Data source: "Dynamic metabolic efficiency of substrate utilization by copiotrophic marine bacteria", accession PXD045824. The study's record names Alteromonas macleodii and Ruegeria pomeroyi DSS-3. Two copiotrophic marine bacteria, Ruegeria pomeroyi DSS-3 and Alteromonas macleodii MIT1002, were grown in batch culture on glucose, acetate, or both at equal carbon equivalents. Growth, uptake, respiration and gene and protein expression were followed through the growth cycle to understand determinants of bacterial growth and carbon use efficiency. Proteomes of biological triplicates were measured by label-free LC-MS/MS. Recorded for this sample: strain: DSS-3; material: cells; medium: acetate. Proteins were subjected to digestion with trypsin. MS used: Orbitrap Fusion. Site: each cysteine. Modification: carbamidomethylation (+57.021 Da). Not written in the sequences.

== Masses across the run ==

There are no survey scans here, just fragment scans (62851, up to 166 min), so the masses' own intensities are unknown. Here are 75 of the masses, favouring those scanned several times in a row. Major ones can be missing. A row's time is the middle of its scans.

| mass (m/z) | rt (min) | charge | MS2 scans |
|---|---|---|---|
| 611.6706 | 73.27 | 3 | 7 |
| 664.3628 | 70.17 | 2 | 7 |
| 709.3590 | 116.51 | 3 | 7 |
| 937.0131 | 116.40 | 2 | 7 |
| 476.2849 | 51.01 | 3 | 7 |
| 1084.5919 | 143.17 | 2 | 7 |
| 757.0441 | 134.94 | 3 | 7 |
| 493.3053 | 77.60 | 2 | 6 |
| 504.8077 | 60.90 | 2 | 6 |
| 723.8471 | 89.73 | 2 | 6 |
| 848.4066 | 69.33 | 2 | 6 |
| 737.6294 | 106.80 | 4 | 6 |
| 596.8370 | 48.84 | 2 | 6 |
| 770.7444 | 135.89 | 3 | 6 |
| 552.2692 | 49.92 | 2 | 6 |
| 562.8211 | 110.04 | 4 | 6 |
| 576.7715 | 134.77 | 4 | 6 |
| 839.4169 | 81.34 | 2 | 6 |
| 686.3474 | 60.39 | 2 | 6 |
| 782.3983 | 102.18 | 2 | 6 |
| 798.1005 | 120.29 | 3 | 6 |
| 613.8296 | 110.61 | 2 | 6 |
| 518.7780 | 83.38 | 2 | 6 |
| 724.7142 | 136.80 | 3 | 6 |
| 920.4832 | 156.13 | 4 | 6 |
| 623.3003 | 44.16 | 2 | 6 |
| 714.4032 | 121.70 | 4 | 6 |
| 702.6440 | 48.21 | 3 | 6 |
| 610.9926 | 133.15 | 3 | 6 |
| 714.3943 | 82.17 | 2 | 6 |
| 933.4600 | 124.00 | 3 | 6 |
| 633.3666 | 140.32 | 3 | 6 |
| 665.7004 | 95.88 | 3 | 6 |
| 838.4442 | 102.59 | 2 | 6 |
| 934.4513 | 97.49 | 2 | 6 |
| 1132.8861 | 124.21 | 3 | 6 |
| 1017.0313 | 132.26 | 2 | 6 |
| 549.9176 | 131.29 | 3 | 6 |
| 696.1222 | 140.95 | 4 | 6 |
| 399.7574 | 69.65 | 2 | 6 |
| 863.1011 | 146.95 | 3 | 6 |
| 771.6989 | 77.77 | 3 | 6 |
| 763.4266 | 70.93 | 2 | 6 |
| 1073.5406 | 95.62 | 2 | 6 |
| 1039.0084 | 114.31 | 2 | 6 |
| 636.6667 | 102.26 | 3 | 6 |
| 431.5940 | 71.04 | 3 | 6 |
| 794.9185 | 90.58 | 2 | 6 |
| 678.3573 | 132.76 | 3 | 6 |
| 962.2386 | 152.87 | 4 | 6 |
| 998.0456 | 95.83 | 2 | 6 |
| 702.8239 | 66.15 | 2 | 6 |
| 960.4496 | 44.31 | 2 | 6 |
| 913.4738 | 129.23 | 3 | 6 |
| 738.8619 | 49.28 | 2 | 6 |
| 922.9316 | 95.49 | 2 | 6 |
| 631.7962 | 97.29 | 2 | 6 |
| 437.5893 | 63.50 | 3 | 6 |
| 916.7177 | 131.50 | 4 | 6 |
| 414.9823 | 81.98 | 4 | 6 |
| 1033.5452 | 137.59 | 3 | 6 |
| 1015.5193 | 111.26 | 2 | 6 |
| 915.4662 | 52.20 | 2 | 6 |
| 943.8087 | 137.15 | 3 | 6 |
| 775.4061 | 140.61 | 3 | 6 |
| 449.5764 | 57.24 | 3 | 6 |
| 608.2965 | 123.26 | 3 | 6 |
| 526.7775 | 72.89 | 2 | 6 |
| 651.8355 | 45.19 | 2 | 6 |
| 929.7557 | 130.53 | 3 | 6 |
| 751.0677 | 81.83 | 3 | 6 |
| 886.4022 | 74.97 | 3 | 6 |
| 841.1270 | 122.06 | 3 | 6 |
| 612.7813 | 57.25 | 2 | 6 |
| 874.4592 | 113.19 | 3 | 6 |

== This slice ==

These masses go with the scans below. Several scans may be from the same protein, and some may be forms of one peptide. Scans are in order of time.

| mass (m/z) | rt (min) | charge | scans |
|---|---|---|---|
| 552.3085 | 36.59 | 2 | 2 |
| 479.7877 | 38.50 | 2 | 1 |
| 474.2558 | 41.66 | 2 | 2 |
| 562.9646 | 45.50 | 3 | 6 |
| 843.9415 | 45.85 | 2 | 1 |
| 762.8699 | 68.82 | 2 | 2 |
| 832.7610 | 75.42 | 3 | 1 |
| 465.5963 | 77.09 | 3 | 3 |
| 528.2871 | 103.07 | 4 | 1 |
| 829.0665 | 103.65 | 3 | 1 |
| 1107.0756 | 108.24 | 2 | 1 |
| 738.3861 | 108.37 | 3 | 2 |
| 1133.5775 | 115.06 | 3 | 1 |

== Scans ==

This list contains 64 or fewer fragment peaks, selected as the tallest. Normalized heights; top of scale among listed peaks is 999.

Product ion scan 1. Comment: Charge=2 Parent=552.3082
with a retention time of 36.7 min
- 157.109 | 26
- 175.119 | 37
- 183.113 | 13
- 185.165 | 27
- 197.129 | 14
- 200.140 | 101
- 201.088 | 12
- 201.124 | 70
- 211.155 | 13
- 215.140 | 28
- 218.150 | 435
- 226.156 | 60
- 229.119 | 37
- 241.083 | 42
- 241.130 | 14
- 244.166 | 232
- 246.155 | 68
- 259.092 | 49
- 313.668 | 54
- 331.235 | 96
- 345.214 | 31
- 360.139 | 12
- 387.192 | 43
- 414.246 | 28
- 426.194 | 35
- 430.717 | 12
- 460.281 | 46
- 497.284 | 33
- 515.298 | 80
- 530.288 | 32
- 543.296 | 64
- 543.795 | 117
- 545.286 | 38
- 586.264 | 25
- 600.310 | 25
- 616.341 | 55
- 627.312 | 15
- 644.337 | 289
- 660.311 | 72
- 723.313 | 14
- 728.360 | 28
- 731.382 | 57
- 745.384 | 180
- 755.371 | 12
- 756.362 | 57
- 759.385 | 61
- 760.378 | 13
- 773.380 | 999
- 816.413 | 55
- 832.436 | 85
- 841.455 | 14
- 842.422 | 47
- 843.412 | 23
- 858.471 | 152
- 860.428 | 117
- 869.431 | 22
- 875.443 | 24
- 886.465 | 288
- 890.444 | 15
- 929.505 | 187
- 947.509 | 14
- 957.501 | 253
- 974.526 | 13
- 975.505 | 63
Best hit: RVSATEEIAK (confidence 99%)
Fragment assignments: 218.150 y2 +AK, 331.235 y3 +I, 460.281 y4 +E, 947.509 y9, 414.246 b4, 515.298 b5 +T, 644.337 b6 +E, 773.380 b7 +E, 387.192 b7++, 886.465 b8 +I, 957.501 b9 +A, 200.140 y2-H2O, 201.124 y2-NH3, 497.284 b5-H2O, 627.312 b6-NH3, 313.668 b6-H2O++, 755.371 b7-H2O, 869.431 b8-NH3, 616.341 a6, 745.384 a7, 858.471 a8, 929.505 a9, 543.296 p-H2O++, 543.795 p-NH3++, 241.083 int(EE-H2O), 259.092 int(EE), 360.139 int(TEE)
Likely co-fragmented peptide: REPGGYVTPK, charge 2, m/z 552.29; its peaks: 244.166 y2, 345.214 y3, 660.311 b6, 759.385 b7, 860.428 b8

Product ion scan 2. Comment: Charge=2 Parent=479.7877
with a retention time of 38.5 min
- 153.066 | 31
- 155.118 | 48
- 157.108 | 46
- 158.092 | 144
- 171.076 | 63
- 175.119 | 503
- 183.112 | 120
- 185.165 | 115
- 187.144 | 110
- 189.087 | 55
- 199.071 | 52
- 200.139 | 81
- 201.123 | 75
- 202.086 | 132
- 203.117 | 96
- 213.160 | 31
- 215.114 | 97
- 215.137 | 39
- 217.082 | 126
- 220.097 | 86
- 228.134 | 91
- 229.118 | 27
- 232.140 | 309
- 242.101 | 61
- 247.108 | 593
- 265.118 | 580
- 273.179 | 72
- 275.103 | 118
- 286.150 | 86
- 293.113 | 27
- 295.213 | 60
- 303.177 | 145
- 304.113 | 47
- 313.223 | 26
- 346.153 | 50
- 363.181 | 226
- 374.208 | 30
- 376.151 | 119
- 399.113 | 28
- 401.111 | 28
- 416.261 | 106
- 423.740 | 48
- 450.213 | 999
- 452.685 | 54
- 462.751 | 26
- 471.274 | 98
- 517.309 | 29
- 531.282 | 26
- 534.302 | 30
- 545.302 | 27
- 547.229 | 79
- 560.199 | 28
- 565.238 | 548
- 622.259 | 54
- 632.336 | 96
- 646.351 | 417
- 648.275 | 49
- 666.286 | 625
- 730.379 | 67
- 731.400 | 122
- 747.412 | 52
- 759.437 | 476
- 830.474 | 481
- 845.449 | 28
Best hit: KAITELQR (confidence 99%)
Fragment assignments: 175.119 y1 +R, 303.177 y2 +Q, 416.261 y3 +L, 545.302 y4 +E, 646.351 y5 +T, 759.437 y6 +I, 830.474 y7 +A, 200.139 b2 +KA, 313.223 b3 +I, 157.108 y1-H2O, 158.092 y1-NH3, 286.150 y2-NH3, 183.112 b2-NH3, 295.213 b3-H2O, 471.274 p-NH3++
Likely co-fragmented peptide: EYTDSMGR, charge 2, m/z 479.70; its peaks: 232.140 y2, 293.113 b2, 363.181 y3, 450.213 y4, 565.238 y5, 666.286 y6

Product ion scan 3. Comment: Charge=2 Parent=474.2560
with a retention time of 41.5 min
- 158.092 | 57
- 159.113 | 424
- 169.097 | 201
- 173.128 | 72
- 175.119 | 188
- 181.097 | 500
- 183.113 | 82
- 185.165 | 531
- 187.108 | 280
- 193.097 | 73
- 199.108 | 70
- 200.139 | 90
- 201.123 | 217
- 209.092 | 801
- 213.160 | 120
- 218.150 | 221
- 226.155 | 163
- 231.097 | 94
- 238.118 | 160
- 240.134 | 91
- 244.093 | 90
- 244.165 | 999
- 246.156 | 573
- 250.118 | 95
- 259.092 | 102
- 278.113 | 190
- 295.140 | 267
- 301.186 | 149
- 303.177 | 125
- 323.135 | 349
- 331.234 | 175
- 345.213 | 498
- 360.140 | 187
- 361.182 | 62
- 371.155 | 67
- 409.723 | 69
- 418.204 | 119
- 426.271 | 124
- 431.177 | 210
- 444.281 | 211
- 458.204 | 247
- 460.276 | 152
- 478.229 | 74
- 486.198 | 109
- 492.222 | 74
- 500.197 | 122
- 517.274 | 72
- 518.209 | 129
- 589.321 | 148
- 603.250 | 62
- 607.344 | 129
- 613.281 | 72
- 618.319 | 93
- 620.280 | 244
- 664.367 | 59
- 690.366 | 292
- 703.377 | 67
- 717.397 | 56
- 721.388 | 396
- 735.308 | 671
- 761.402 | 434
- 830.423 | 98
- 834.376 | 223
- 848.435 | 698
Compared with scan 1, the neutral mass is about 156.10 Da lighter. Recurring here: scan 1's y2, y3 and y4.
Best hit: VSATEEIAK (confidence 99%)
Fragment assignments: 218.150 y2 +AK, 331.234 y3 +I, 460.276 y4 +E, 589.321 y5 +E, 690.366 y6 +T, 761.402 y7 +A, 848.435 y8 +S, 187.108 b2 +VS, 200.139 y2-H2O, 201.123 y2-NH3, 830.423 y8-H2O, 169.097 b2-H2O, 240.134 b3-H2O, 159.113 a2, 360.140 int(TEE), 431.177 int(ATEE)
Likely co-fragmented peptide: EPGGYVTPK, charge 2, m/z 474.25; its peaks: 244.165 y2, 345.213 y3, 444.281 y4, 607.344 y5, 664.367 y6, 721.388 y7

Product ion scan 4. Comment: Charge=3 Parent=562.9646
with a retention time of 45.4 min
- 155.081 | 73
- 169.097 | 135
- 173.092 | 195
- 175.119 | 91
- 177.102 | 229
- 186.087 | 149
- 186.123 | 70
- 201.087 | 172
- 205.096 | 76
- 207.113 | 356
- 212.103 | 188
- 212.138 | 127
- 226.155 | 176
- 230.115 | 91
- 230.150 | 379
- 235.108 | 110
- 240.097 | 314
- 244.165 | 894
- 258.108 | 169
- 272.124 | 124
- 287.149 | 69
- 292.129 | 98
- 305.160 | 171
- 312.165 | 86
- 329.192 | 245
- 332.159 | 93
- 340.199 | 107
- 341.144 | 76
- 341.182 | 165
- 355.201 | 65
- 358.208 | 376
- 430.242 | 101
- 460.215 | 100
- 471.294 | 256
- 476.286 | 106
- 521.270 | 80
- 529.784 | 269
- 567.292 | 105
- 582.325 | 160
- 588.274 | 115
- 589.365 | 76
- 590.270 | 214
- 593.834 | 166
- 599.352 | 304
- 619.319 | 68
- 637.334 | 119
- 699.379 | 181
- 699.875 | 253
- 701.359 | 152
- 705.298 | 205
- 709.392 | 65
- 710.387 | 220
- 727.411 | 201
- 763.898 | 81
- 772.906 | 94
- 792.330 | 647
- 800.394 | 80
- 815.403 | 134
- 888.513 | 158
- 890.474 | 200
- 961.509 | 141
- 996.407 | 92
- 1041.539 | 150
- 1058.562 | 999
Best hit: AAEQTKPAYQQINPK (confidence 99%)
Fragment assignments: 244.165 y2 +PK, 358.208 y3 +N, 471.294 y4 +I, 599.352 y5 +Q, 727.411 y6 +Q, 890.474 y7 +Y, 961.509 y8 +A, 1058.562 y9 +P, 529.784 y9++, 593.834 y10++ +K, 772.906 y13++ +EQT, 272.124 b3 +AAE, 226.155 y2-H2O, 340.199 y3-H2O, 341.182 y3-NH3, 582.325 y5-NH3, 710.387 y6-NH3, 1041.539 y9-NH3, 521.270 y9-NH3++, 699.379 y12-H2O++, 699.875 y12-NH3++, 763.898 y13-H2O++, 169.097 int(PA), 173.092 int(AE-CO), 201.087 int(AE), 207.113 int(AY-CO), 212.103 int(NP), 212.138 int(TK-H2O), 230.115 int(QT), 230.150 int(TK), 235.108 int(AY), 240.097 int(EQ-H2O), 258.108 int(EQ), 292.129 int(YQ), 332.159 int(PAY), 588.274 int(PAYQQ), 701.359 int(PAYQQI)

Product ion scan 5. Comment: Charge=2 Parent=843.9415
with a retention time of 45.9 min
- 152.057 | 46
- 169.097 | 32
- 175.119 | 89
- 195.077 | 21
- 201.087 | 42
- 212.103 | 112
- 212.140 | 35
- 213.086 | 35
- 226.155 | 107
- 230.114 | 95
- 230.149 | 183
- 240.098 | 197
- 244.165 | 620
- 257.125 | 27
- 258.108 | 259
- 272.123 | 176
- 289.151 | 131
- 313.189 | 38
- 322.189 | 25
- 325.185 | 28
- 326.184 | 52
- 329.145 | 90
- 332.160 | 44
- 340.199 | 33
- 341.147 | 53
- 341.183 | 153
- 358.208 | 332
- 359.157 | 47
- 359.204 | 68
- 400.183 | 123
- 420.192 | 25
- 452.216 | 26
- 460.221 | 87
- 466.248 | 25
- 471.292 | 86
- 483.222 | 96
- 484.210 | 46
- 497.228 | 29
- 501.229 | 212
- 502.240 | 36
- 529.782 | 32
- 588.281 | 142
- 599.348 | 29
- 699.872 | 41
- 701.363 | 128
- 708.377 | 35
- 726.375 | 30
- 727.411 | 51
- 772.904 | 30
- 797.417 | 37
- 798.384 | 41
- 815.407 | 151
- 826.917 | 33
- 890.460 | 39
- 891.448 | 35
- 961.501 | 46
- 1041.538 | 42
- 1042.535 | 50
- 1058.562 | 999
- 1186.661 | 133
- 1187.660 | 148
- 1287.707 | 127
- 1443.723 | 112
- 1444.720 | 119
The same neutral mass as scan 4, at another charge and at about the same time. Shared peaks include scan 4's y4, y5, y6, y7, y8, y9, y9++ and y13++.
Best hit: AAEQTKPAYQQINPK (confidence 99%)
Fragment assignments: 244.165 y2 +PK, 358.208 y3 +N, 471.292 y4 +I, 599.348 y5 +Q, 727.411 y6 +Q, 890.460 y7 +Y, 961.501 y8 +A, 1058.562 y9 +P, 529.782 y9++, 1186.661 y10 +K, 1287.707 y11 +T, 708.377 y12++ +Q, 772.904 y13++ +E, 272.123 b3 +AAE, 400.183 b4 +Q, 501.229 b5 +T, 726.375 b7 +KP, 797.417 b8 +A, 1443.723 b13, 226.155 y2-H2O, 340.199 y3-H2O, 341.183 y3-NH3, 1041.538 y9-NH3, 699.872 y12-NH3++, 483.222 b5-H2O, 484.210 b5-NH3, 169.097 int(PA), 201.087 int(AE), 212.103 int(NP), 212.140 int(TK-H2O), 230.114 int(QT), 230.149 int(TK), 240.098 int(EQ-H2O), 257.125 int(QQ), 258.108 int(EQ), 325.185 int(INP), 329.145 int(AEQ), 332.160 int(PAY), 341.147 int(EQT-H2O), 359.157 int(EQT), 460.221 int(PAYQ), 588.281 int(PAYQQ), 701.363 int(PAYQQI), 1042.535 y9-NH3 isotope, 1187.660 y10 isotope, 1444.720 b13 isotope

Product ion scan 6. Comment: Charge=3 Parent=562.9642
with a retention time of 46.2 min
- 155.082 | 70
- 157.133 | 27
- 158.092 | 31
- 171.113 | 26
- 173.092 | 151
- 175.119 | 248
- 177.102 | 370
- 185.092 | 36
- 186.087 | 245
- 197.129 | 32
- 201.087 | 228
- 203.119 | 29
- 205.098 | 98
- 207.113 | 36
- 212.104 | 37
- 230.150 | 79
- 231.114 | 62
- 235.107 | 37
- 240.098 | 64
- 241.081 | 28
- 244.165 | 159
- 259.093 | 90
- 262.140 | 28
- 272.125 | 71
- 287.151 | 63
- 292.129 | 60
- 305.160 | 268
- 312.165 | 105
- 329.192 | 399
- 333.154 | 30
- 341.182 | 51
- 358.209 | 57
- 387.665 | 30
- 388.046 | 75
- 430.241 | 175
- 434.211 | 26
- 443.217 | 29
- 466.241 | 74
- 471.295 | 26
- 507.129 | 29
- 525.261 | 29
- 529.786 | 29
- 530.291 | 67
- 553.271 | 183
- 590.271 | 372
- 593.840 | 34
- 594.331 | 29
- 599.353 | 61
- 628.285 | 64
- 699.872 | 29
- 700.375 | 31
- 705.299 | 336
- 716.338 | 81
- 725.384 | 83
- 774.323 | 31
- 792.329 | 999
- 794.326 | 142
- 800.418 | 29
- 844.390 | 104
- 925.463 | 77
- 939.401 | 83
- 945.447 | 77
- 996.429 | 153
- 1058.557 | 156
The same precursor as scan 4. Recurring here: that scan's b3, y2, y3, y4, y5, y9, y9++ and y10++.
Best hit: AAEQTKPAYQQINPK (confidence 90%)
Fragment assignments: 244.165 y2 +PK, 358.209 y3 +N, 471.295 y4 +I, 599.353 y5 +Q, 1058.557 y9, 529.786 y9++, 593.840 y10++ +K, 272.125 b3 +AAE, 341.182 y3-NH3, 699.872 y12-NH3++, 700.375 y12-NH3++ isotope

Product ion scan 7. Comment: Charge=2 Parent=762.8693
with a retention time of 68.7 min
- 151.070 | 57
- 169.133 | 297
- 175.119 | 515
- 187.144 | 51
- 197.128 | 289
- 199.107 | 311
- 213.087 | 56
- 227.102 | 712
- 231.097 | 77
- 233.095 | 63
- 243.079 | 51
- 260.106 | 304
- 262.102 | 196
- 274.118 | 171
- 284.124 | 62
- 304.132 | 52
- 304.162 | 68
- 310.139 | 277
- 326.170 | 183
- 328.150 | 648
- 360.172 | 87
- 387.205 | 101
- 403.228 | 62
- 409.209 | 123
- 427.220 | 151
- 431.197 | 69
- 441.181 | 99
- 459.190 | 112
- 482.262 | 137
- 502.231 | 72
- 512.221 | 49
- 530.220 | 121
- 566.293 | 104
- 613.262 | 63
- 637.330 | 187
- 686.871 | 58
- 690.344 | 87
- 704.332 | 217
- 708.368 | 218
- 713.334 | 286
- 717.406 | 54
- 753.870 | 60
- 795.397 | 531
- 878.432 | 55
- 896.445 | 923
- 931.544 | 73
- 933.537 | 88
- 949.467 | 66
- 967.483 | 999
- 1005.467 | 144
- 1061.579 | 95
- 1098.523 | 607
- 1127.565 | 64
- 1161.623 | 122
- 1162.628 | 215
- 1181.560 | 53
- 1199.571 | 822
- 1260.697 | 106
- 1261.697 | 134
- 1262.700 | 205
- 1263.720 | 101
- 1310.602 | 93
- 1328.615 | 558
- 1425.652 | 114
Best hit: VPETMATSAAYVER (confidence 99%)
Fragment assignments: 175.119 y1 +R, 304.162 y2 +E, 403.228 y3 +V, 566.293 y4 +Y, 637.330 y5 +A, 708.368 y6 +A, 795.397 y7 +S, 896.445 y8 +T, 967.483 y9 +A, 1098.523 y10 +M, 1199.571 y11 +T, 1328.615 y12 +E, 713.334 y13++ +P, 197.128 b2 +VP, 326.170 b3 +E, 427.220 b4 +T, 878.432 y8-H2O, 949.467 y9-H2O, 1181.560 y11-H2O, 1310.602 y12-H2O, 704.332 y13-H2O++, 409.209 b4-H2O, 169.133 a2, 753.870 p-H2O++, 199.107 int(PE-CO), 213.087 int(ET-H2O), 227.102 int(PE), 231.097 int(ET), 233.095 int(TM), 304.132 int(TMA), 310.139 int(PET-H2O), 328.150 int(PET), 459.190 int(PETM)

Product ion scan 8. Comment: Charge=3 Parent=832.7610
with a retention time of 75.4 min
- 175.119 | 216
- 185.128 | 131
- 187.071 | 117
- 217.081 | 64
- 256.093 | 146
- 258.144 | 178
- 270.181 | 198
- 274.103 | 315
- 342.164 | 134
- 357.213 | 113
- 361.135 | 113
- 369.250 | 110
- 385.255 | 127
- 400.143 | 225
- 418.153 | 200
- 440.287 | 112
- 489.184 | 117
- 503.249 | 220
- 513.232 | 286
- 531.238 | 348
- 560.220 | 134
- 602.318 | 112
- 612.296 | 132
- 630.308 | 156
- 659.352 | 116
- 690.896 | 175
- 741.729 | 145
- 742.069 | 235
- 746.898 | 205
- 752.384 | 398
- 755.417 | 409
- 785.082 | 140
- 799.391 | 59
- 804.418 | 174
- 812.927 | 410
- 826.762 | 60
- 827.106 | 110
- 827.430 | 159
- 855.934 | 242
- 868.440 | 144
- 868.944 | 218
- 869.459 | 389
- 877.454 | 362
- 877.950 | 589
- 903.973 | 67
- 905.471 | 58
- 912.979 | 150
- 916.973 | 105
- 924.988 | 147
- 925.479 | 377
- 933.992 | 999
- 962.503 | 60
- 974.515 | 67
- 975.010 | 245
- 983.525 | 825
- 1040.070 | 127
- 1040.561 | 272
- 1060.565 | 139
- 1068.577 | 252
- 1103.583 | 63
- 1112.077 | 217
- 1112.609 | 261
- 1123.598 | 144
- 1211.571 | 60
Best hit: SGESGLVLEDETGNSRPLGGRPLR (confidence 90%)
Fragment assignments: 175.119 y1 +R, 385.255 y3 +PL, 690.896 y13++, 755.417 y14++ +E, 812.927 y15++ +D, 877.454 y16++ +E, 933.992 y17++ +L, 983.525 y18++ +V, 1040.070 y19++ +L, 1068.577 y20++ +G, 741.729 y21+++ +S, 274.103 b3 +SGE, 361.135 b4 +S, 418.153 b5 +G, 531.238 b6 +L, 630.308 b7 +V, 746.898 y14-NH3++, 804.418 y15-NH3++, 868.440 y16-H2O++, 868.944 y16-NH3++, 924.988 y17-H2O++, 925.479 y17-NH3++, 974.515 y18-H2O++, 975.010 y18-NH3++, 1103.583 y21-NH3++, 256.093 b3-H2O, 400.143 b5-H2O, 513.232 b6-H2O, 612.296 b7-H2O, 503.249 a6, 602.318 a7, 826.762 p-H2O+++, 187.071 int(GE), 217.081 int(ES), 258.144 int(SGL), 270.181 int(GLV), 357.213 int(SGLV), 742.069 y21+++ isotope, 877.950 y16++ isotope

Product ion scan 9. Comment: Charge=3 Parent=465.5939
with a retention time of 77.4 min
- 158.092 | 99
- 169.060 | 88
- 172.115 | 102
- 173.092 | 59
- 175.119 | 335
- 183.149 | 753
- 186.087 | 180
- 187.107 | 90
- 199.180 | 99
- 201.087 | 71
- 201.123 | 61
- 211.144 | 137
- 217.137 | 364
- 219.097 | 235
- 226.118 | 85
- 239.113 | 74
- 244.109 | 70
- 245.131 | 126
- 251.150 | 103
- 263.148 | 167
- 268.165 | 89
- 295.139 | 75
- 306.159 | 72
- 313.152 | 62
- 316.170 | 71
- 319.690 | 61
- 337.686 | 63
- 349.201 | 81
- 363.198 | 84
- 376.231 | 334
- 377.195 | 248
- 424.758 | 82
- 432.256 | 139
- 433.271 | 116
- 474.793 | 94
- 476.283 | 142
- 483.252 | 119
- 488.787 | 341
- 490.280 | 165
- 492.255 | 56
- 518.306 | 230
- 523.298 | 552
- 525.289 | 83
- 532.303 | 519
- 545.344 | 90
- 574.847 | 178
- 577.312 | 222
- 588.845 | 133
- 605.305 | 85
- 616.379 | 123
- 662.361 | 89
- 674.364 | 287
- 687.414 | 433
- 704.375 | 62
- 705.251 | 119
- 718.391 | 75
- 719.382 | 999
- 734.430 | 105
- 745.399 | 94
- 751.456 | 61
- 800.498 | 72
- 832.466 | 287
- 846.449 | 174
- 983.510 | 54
Best hit: ANLLHTAPSLAMR (confidence 90%)
Fragment assignments: 175.119 y1 +R, 306.159 y2 +M, 377.195 y3 +A, 490.280 y4 +L, 577.312 y5 +S, 674.364 y6 +P, 337.686 y6++, 745.399 y7 +A, 846.449 y8 +T, 983.510 y9 +H, 492.255 y9++, 662.361 y12++ +NLL, 186.087 b2 +AN, 483.252 y9-H2O++, 169.060 b2-NH3, 704.375 b7-NH3, 158.092 a2, 316.170 int(LAM)

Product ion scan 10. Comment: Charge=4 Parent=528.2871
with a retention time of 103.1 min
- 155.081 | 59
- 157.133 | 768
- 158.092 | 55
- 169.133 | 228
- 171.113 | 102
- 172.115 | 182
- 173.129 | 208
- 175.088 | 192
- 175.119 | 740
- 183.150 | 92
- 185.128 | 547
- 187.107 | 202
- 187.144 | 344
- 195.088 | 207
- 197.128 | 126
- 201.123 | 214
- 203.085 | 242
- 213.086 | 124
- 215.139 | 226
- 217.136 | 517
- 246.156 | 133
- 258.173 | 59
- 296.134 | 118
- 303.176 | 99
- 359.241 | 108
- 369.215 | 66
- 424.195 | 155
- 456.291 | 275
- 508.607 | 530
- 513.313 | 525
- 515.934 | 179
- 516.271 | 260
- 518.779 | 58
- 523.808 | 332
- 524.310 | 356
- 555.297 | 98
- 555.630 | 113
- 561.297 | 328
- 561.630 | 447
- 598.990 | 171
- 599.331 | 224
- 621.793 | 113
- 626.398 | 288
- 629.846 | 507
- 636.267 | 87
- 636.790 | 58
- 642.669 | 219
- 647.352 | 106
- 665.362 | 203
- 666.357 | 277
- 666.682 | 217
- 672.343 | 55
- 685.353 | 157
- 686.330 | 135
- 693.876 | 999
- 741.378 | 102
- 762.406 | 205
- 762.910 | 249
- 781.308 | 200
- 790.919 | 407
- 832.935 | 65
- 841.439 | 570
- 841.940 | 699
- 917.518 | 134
Best hit: LAMITGHGAPDLAFAEALRR (confidence 99%)
Fragment assignments: 175.119 y1 +R, 258.173 y4++ +ALR, 523.808 y9++, 629.846 y11++ +PD, 665.362 y12++ +A, 693.876 y13++ +G, 762.406 y14++ +H, 508.607 y14+++, 790.919 y15++ +G, 841.439 y16++ +T, 561.297 y16+++, 598.990 y17+++ +I, 642.669 y18+++ +M, 185.128 b2 +LA, 158.092 y1-NH3, 832.935 y16-NH3++, 157.133 a2, 175.088 int(AM-CO), 187.144 int(IT-CO), 195.088 int(GH), 197.128 int(IT-H2O), 203.085 int(AM), 213.086 int(PD), 215.139 int(IT), 296.134 int(TGH), 524.310 y9++ isotope, 561.630 y16+++ isotope, 762.910 y14++ isotope, 841.940 y16++ isotope

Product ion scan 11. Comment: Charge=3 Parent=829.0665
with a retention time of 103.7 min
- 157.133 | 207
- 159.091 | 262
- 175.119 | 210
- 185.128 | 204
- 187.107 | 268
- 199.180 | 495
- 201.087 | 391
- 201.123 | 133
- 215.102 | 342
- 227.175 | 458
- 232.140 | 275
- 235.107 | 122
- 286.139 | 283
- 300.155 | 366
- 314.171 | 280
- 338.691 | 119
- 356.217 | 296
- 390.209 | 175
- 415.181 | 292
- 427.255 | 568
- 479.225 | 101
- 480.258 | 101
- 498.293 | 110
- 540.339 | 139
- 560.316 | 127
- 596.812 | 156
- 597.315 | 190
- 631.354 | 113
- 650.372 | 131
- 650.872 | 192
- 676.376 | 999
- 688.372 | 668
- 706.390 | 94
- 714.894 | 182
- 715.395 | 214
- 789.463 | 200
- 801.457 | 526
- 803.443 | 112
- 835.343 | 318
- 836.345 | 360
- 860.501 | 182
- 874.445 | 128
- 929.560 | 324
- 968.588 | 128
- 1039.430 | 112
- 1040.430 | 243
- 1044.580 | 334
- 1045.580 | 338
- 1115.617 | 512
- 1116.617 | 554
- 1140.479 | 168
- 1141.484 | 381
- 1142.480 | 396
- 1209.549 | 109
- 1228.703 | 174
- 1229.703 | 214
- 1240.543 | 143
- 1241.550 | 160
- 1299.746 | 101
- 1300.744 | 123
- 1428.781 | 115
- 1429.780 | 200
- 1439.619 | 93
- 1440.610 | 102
Best hit: ISANYEKDGQSMDWAIPVAYAR (confidence 90%)
Fragment assignments: 175.119 y1 +R, 480.258 y4 +AYA, 676.376 y6 +PV, 338.691 y6++, 789.463 y7 +I, 860.501 y8 +A, 201.123 b2 +IS, 1439.619 b13, 159.091 W immonium
Likely co-fragmented peptide: LIEALADKLGAAVGASR, charge 2, m/z 827.98; its peaks: 227.175 b2, 356.217 b3, 390.209 y4, 427.255 b4, 540.339 b5, 560.316 y6, 631.354 y7, 688.372 y8, 801.457 y9, 1044.580 y11, 1115.617 y12, 1228.703 y13, 1299.746 y14, 1428.781 y15

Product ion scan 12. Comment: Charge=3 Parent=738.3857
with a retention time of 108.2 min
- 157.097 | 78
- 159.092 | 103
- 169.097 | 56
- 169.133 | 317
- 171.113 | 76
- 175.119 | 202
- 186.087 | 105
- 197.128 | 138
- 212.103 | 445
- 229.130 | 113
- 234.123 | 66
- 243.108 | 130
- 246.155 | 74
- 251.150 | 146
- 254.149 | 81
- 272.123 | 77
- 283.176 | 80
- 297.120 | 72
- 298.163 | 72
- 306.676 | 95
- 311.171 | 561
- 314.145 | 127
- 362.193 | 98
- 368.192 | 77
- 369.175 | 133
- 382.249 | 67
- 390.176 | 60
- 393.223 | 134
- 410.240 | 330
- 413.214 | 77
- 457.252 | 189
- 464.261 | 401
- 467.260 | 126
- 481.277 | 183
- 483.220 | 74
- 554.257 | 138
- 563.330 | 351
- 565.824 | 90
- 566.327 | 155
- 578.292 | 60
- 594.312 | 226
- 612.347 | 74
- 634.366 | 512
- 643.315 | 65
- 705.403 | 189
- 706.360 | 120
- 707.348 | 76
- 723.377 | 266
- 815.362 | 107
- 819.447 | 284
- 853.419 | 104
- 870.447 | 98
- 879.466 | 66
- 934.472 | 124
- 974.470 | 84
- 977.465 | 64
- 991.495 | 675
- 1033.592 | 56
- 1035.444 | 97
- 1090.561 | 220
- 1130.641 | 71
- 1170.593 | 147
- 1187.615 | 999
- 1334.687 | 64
Best hit: GVPNVVANQFPVGDNAAVAFAR (confidence 99%)
Fragment assignments: 175.119 y1 +R, 246.155 y2 +A, 393.223 y3 +F, 464.261 y4 +A, 563.330 y5 +V, 634.366 y6 +A, 705.403 y7 +A, 819.447 y8 +N, 934.472 y9 +D, 991.495 y10 +G, 1090.561 y11 +V, 1187.615 y12 +P, 594.312 y12++, 1334.687 y13 +F, 157.097 b2 +GV, 254.149 b3 +P, 368.192 b4 +N, 467.260 b5 +V, 566.327 b6 +V, 879.466 b9 +ANQ, 229.130 y2-NH3, 974.470 y10-NH3, 1170.593 y12-NH3, 169.133 int(VP-CO), 171.113 int(VA), 186.087 int(AN), 197.128 int(VP), 212.103 int(PN), 243.108 int(NQ), 272.123 int(VGD), 311.171 int(VPN), 314.145 int(ANQ), 369.175 int(PVGD), 390.176 int(NQF), 410.240 int(VPNV), 413.214 int(VANQ), 481.277 int(PNVVA), 483.220 int(PVGDN), 554.257 int(PVGDNA)

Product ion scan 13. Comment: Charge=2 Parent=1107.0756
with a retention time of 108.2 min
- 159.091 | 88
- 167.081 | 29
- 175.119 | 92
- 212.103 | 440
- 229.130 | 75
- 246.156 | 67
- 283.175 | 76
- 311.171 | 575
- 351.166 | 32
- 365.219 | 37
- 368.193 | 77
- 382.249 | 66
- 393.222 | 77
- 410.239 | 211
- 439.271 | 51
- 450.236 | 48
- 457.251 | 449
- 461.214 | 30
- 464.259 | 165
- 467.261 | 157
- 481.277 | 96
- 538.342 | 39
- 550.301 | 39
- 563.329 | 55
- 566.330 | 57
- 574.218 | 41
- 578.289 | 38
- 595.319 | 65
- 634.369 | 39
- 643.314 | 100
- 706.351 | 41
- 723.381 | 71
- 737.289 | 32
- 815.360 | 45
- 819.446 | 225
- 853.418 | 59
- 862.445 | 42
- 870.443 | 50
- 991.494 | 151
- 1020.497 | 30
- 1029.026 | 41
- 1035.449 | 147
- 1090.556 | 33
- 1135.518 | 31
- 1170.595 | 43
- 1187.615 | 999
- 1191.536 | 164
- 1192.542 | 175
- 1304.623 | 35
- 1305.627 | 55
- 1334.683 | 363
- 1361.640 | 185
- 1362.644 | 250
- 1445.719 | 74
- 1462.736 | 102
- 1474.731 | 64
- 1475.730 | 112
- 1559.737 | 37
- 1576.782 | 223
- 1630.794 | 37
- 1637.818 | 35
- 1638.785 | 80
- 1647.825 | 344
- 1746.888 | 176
The same neutral mass as scan 12, in a different charge state and at about the same time. Shared peaks include that scan's y4, y5, y6, y8, y10, y11, y12 and y13.
Best hit: GVPNVVANQFPVGDNAAVAFAR (confidence 99%)
Fragment assignments: 175.119 y1 +R, 246.156 y2 +A, 393.222 y3 +F, 464.259 y4 +A, 563.329 y5 +V, 634.369 y6 +A, 819.446 y8 +NA, 991.494 y10 +GD, 1090.556 y11 +V, 1187.615 y12 +P, 1334.683 y13 +F, 1462.736 y14 +Q, 1576.782 y15 +N, 1647.825 y16 +A, 1746.888 y17 +V, 1029.026 y20++ +PNV, 368.193 b4, 467.261 b5 +V, 566.330 b6 +V, 229.130 y2-NH3, 1170.595 y12-NH3, 1445.719 y14-NH3, 1630.794 y16-NH3, 351.166 b4-NH3, 450.236 b5-NH3, 862.445 b9-NH3, 212.103 int(PN), 311.171 int(VPN), 410.239 int(VPNV), 461.214 int(ANQF), 481.277 int(PNVVA), 595.319 int(PNVVAN)

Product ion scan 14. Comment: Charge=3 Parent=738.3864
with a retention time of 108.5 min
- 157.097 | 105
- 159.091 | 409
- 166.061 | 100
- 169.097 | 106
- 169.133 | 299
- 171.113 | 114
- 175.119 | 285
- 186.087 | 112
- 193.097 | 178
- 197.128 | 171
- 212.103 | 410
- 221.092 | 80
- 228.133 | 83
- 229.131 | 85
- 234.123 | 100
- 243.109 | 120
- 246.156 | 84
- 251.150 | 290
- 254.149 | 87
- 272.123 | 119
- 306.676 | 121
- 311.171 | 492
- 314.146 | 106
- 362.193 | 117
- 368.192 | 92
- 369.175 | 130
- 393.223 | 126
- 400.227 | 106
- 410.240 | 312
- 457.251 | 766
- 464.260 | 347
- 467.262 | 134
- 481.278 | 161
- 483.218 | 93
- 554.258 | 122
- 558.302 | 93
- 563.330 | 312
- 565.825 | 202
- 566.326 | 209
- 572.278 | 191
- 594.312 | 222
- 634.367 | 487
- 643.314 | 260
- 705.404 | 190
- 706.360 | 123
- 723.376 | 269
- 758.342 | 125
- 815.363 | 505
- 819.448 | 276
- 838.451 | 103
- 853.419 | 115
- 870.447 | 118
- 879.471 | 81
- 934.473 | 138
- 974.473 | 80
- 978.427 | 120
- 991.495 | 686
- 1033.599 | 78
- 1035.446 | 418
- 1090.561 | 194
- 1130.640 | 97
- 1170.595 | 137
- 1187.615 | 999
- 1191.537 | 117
The same neutral mass as scan 13, in a different charge state and at about the same time. Recurring here: that scan's y3, y4, y5, y6, y8, y10, y11 and y12.
Best hit: GVPNVVANQFPVGDNAAVAFAR (confidence 99%)
Fragment assignments: 175.119 y1 +R, 246.156 y2 +A, 393.223 y3 +F, 464.260 y4 +A, 563.330 y5 +V, 634.367 y6 +A, 705.404 y7 +A, 819.448 y8 +N, 934.473 y9 +D, 991.495 y10 +G, 1090.561 y11 +V, 1187.615 y12 +P, 594.312 y12++, 157.097 b2 +GV, 254.149 b3 +P, 368.192 b4 +N, 467.262 b5 +V, 566.326 b6 +V, 879.471 b9 +ANQ, 229.131 y2-NH3, 974.473 y10-NH3, 1170.595 y12-NH3, 169.133 int(VP-CO), 171.113 int(VA), 186.087 int(AN), 197.128 int(VP), 212.103 int(PN), 243.109 int(NQ), 272.123 int(VGD), 311.171 int(VPN), 314.146 int(ANQ), 369.175 int(PVGD), 410.240 int(VPNV), 481.278 int(PNVVA), 483.218 int(PVGDN), 554.258 int(PVGDNA)

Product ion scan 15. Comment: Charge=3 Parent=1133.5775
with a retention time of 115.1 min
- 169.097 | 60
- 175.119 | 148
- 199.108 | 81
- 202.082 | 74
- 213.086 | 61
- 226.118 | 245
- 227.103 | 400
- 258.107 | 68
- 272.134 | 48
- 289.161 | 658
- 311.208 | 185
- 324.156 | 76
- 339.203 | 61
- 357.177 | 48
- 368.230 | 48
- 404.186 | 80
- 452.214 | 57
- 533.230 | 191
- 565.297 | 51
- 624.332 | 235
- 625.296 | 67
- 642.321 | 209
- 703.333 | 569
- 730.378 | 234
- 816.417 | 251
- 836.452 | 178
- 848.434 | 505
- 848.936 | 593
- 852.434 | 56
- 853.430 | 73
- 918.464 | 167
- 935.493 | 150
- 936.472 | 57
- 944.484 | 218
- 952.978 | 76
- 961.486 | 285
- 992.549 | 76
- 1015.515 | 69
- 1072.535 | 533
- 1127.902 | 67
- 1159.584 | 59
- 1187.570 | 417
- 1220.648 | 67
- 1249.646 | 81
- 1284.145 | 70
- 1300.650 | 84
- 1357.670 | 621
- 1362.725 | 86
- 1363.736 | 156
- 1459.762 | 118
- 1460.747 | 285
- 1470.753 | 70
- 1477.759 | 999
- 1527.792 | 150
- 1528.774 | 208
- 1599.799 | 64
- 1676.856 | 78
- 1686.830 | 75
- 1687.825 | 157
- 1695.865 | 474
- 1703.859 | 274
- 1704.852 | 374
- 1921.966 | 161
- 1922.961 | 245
Best hit: QEVERPPVLSNLDPEPAGLGLDGAQLGLEDNR (confidence 99%)
Fragment assignments: 175.119 y1 +R, 289.161 y2 +N, 404.186 y3 +D, 533.230 y4 +E, 703.333 y6 +GL, 816.417 y7 +L, 944.484 y8 +Q, 1015.515 y9 +A, 1072.535 y10 +G, 1187.570 y11 +D, 1300.650 y12 +L, 1357.670 y13 +G, 1470.753 y14 +L, 1527.792 y15 +G, 1695.865 y17 +PA, 848.434 y17++, 1921.966 y19 +PE, 961.486 y19++, 258.107 b2 +QE, 357.177 b3 +V, 642.321 b5 +ER, 935.493 b8 +PPV, 1249.646 b11 +LSN, 1362.725 b12 +L, 1477.759 b13 +D, 1703.859 b15 +PE, 852.434 b15++, 936.472 b17++ +PA, 272.134 y2-NH3, 952.978 y19-NH3++, 625.296 b5-NH3, 918.464 b8-NH3, 1459.762 b13-H2O, 1460.747 b13-NH3, 730.378 b13-H2O++, 1686.830 b15-NH3, 1127.902 p-NH3+++, 169.097 int(PA), 199.108 int(PE-CO), 202.082 int(SN), 213.086 int(DP), 226.118 int(PAG), 227.103 int(PE), 324.156 int(PEP), 339.203 int(PAGL), 452.214 int(PEPAG), 565.297 int(PEPAGL), 848.936 y17++ isotope, 1704.852 b15 isotope, 1922.961 y19 isotope

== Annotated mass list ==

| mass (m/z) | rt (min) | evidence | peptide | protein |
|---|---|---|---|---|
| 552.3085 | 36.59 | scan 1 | RVSATEEIAK | Uncharacterized protein (Q5LLA3) |
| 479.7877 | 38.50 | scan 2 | KAITELQR | Uncharacterized protein (Q5LLA3) |
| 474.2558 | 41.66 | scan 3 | VSATEEIAK | Uncharacterized protein (Q5LLA3) |
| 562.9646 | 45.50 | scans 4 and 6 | AAEQTKPAYQQINPK | Glutathione S-transferase, putative (Q5LNA6) |
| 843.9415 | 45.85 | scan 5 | AAEQTKPAYQQINPK | Glutathione S-transferase, putative (Q5LNA6) |
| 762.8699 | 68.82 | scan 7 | VPETMATSAAYVER | Glutathione S-transferase, putative (Q5LNA6) |
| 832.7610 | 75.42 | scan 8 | SGESGLVLEDETGNSRPLGGRPLR | Uncharacterized protein (Q5LLA3) |
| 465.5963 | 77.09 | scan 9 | ANLLHTAPSLAMR | Uncharacterized protein (Q5LTA0) |
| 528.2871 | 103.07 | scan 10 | LAMITGHGAPDLAFAEALRR | Uncharacterized protein (Q5LTA0) |
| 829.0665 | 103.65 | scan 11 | ISANYEKDGQSMDWAIPVAYAR | Uncharacterized protein (Q5LLA3) |
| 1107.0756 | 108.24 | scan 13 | GVPNVVANQFPVGDNAAVAFAR | Uncharacterized protein (Q5LLA3) |
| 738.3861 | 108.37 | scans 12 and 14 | GVPNVVANQFPVGDNAAVAFAR | Uncharacterized protein (Q5LLA3) |
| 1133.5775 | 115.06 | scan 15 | QEVERPPVLSNLDPEPAGLGLDGAQLGLEDNR | Uncharacterized protein (Q5LTA0) |

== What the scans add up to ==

- Scans 1, 2, 3, 8, 11, 12, 13 and 14: 6 peptides of Uncharacterized protein (SPOA0123, Q5LLA3). These scans cover residues 778-787, 790-797, 838-861, 904-925 and 946-967 of its 986 residues.
- Scans 4, 5, 6 and 7: 2 peptides of Glutathione S-transferase, putative (SPO3306, Q5LNA6). These scans cover residues 34-48 and 129-142 of its 204 residues.
- Scans 9, 10 and 15: 3 peptides of Uncharacterized protein (SPO1514, Q5LTA0). These scans cover residues 36-67, 144-156 and 172-191 of its 393 residues.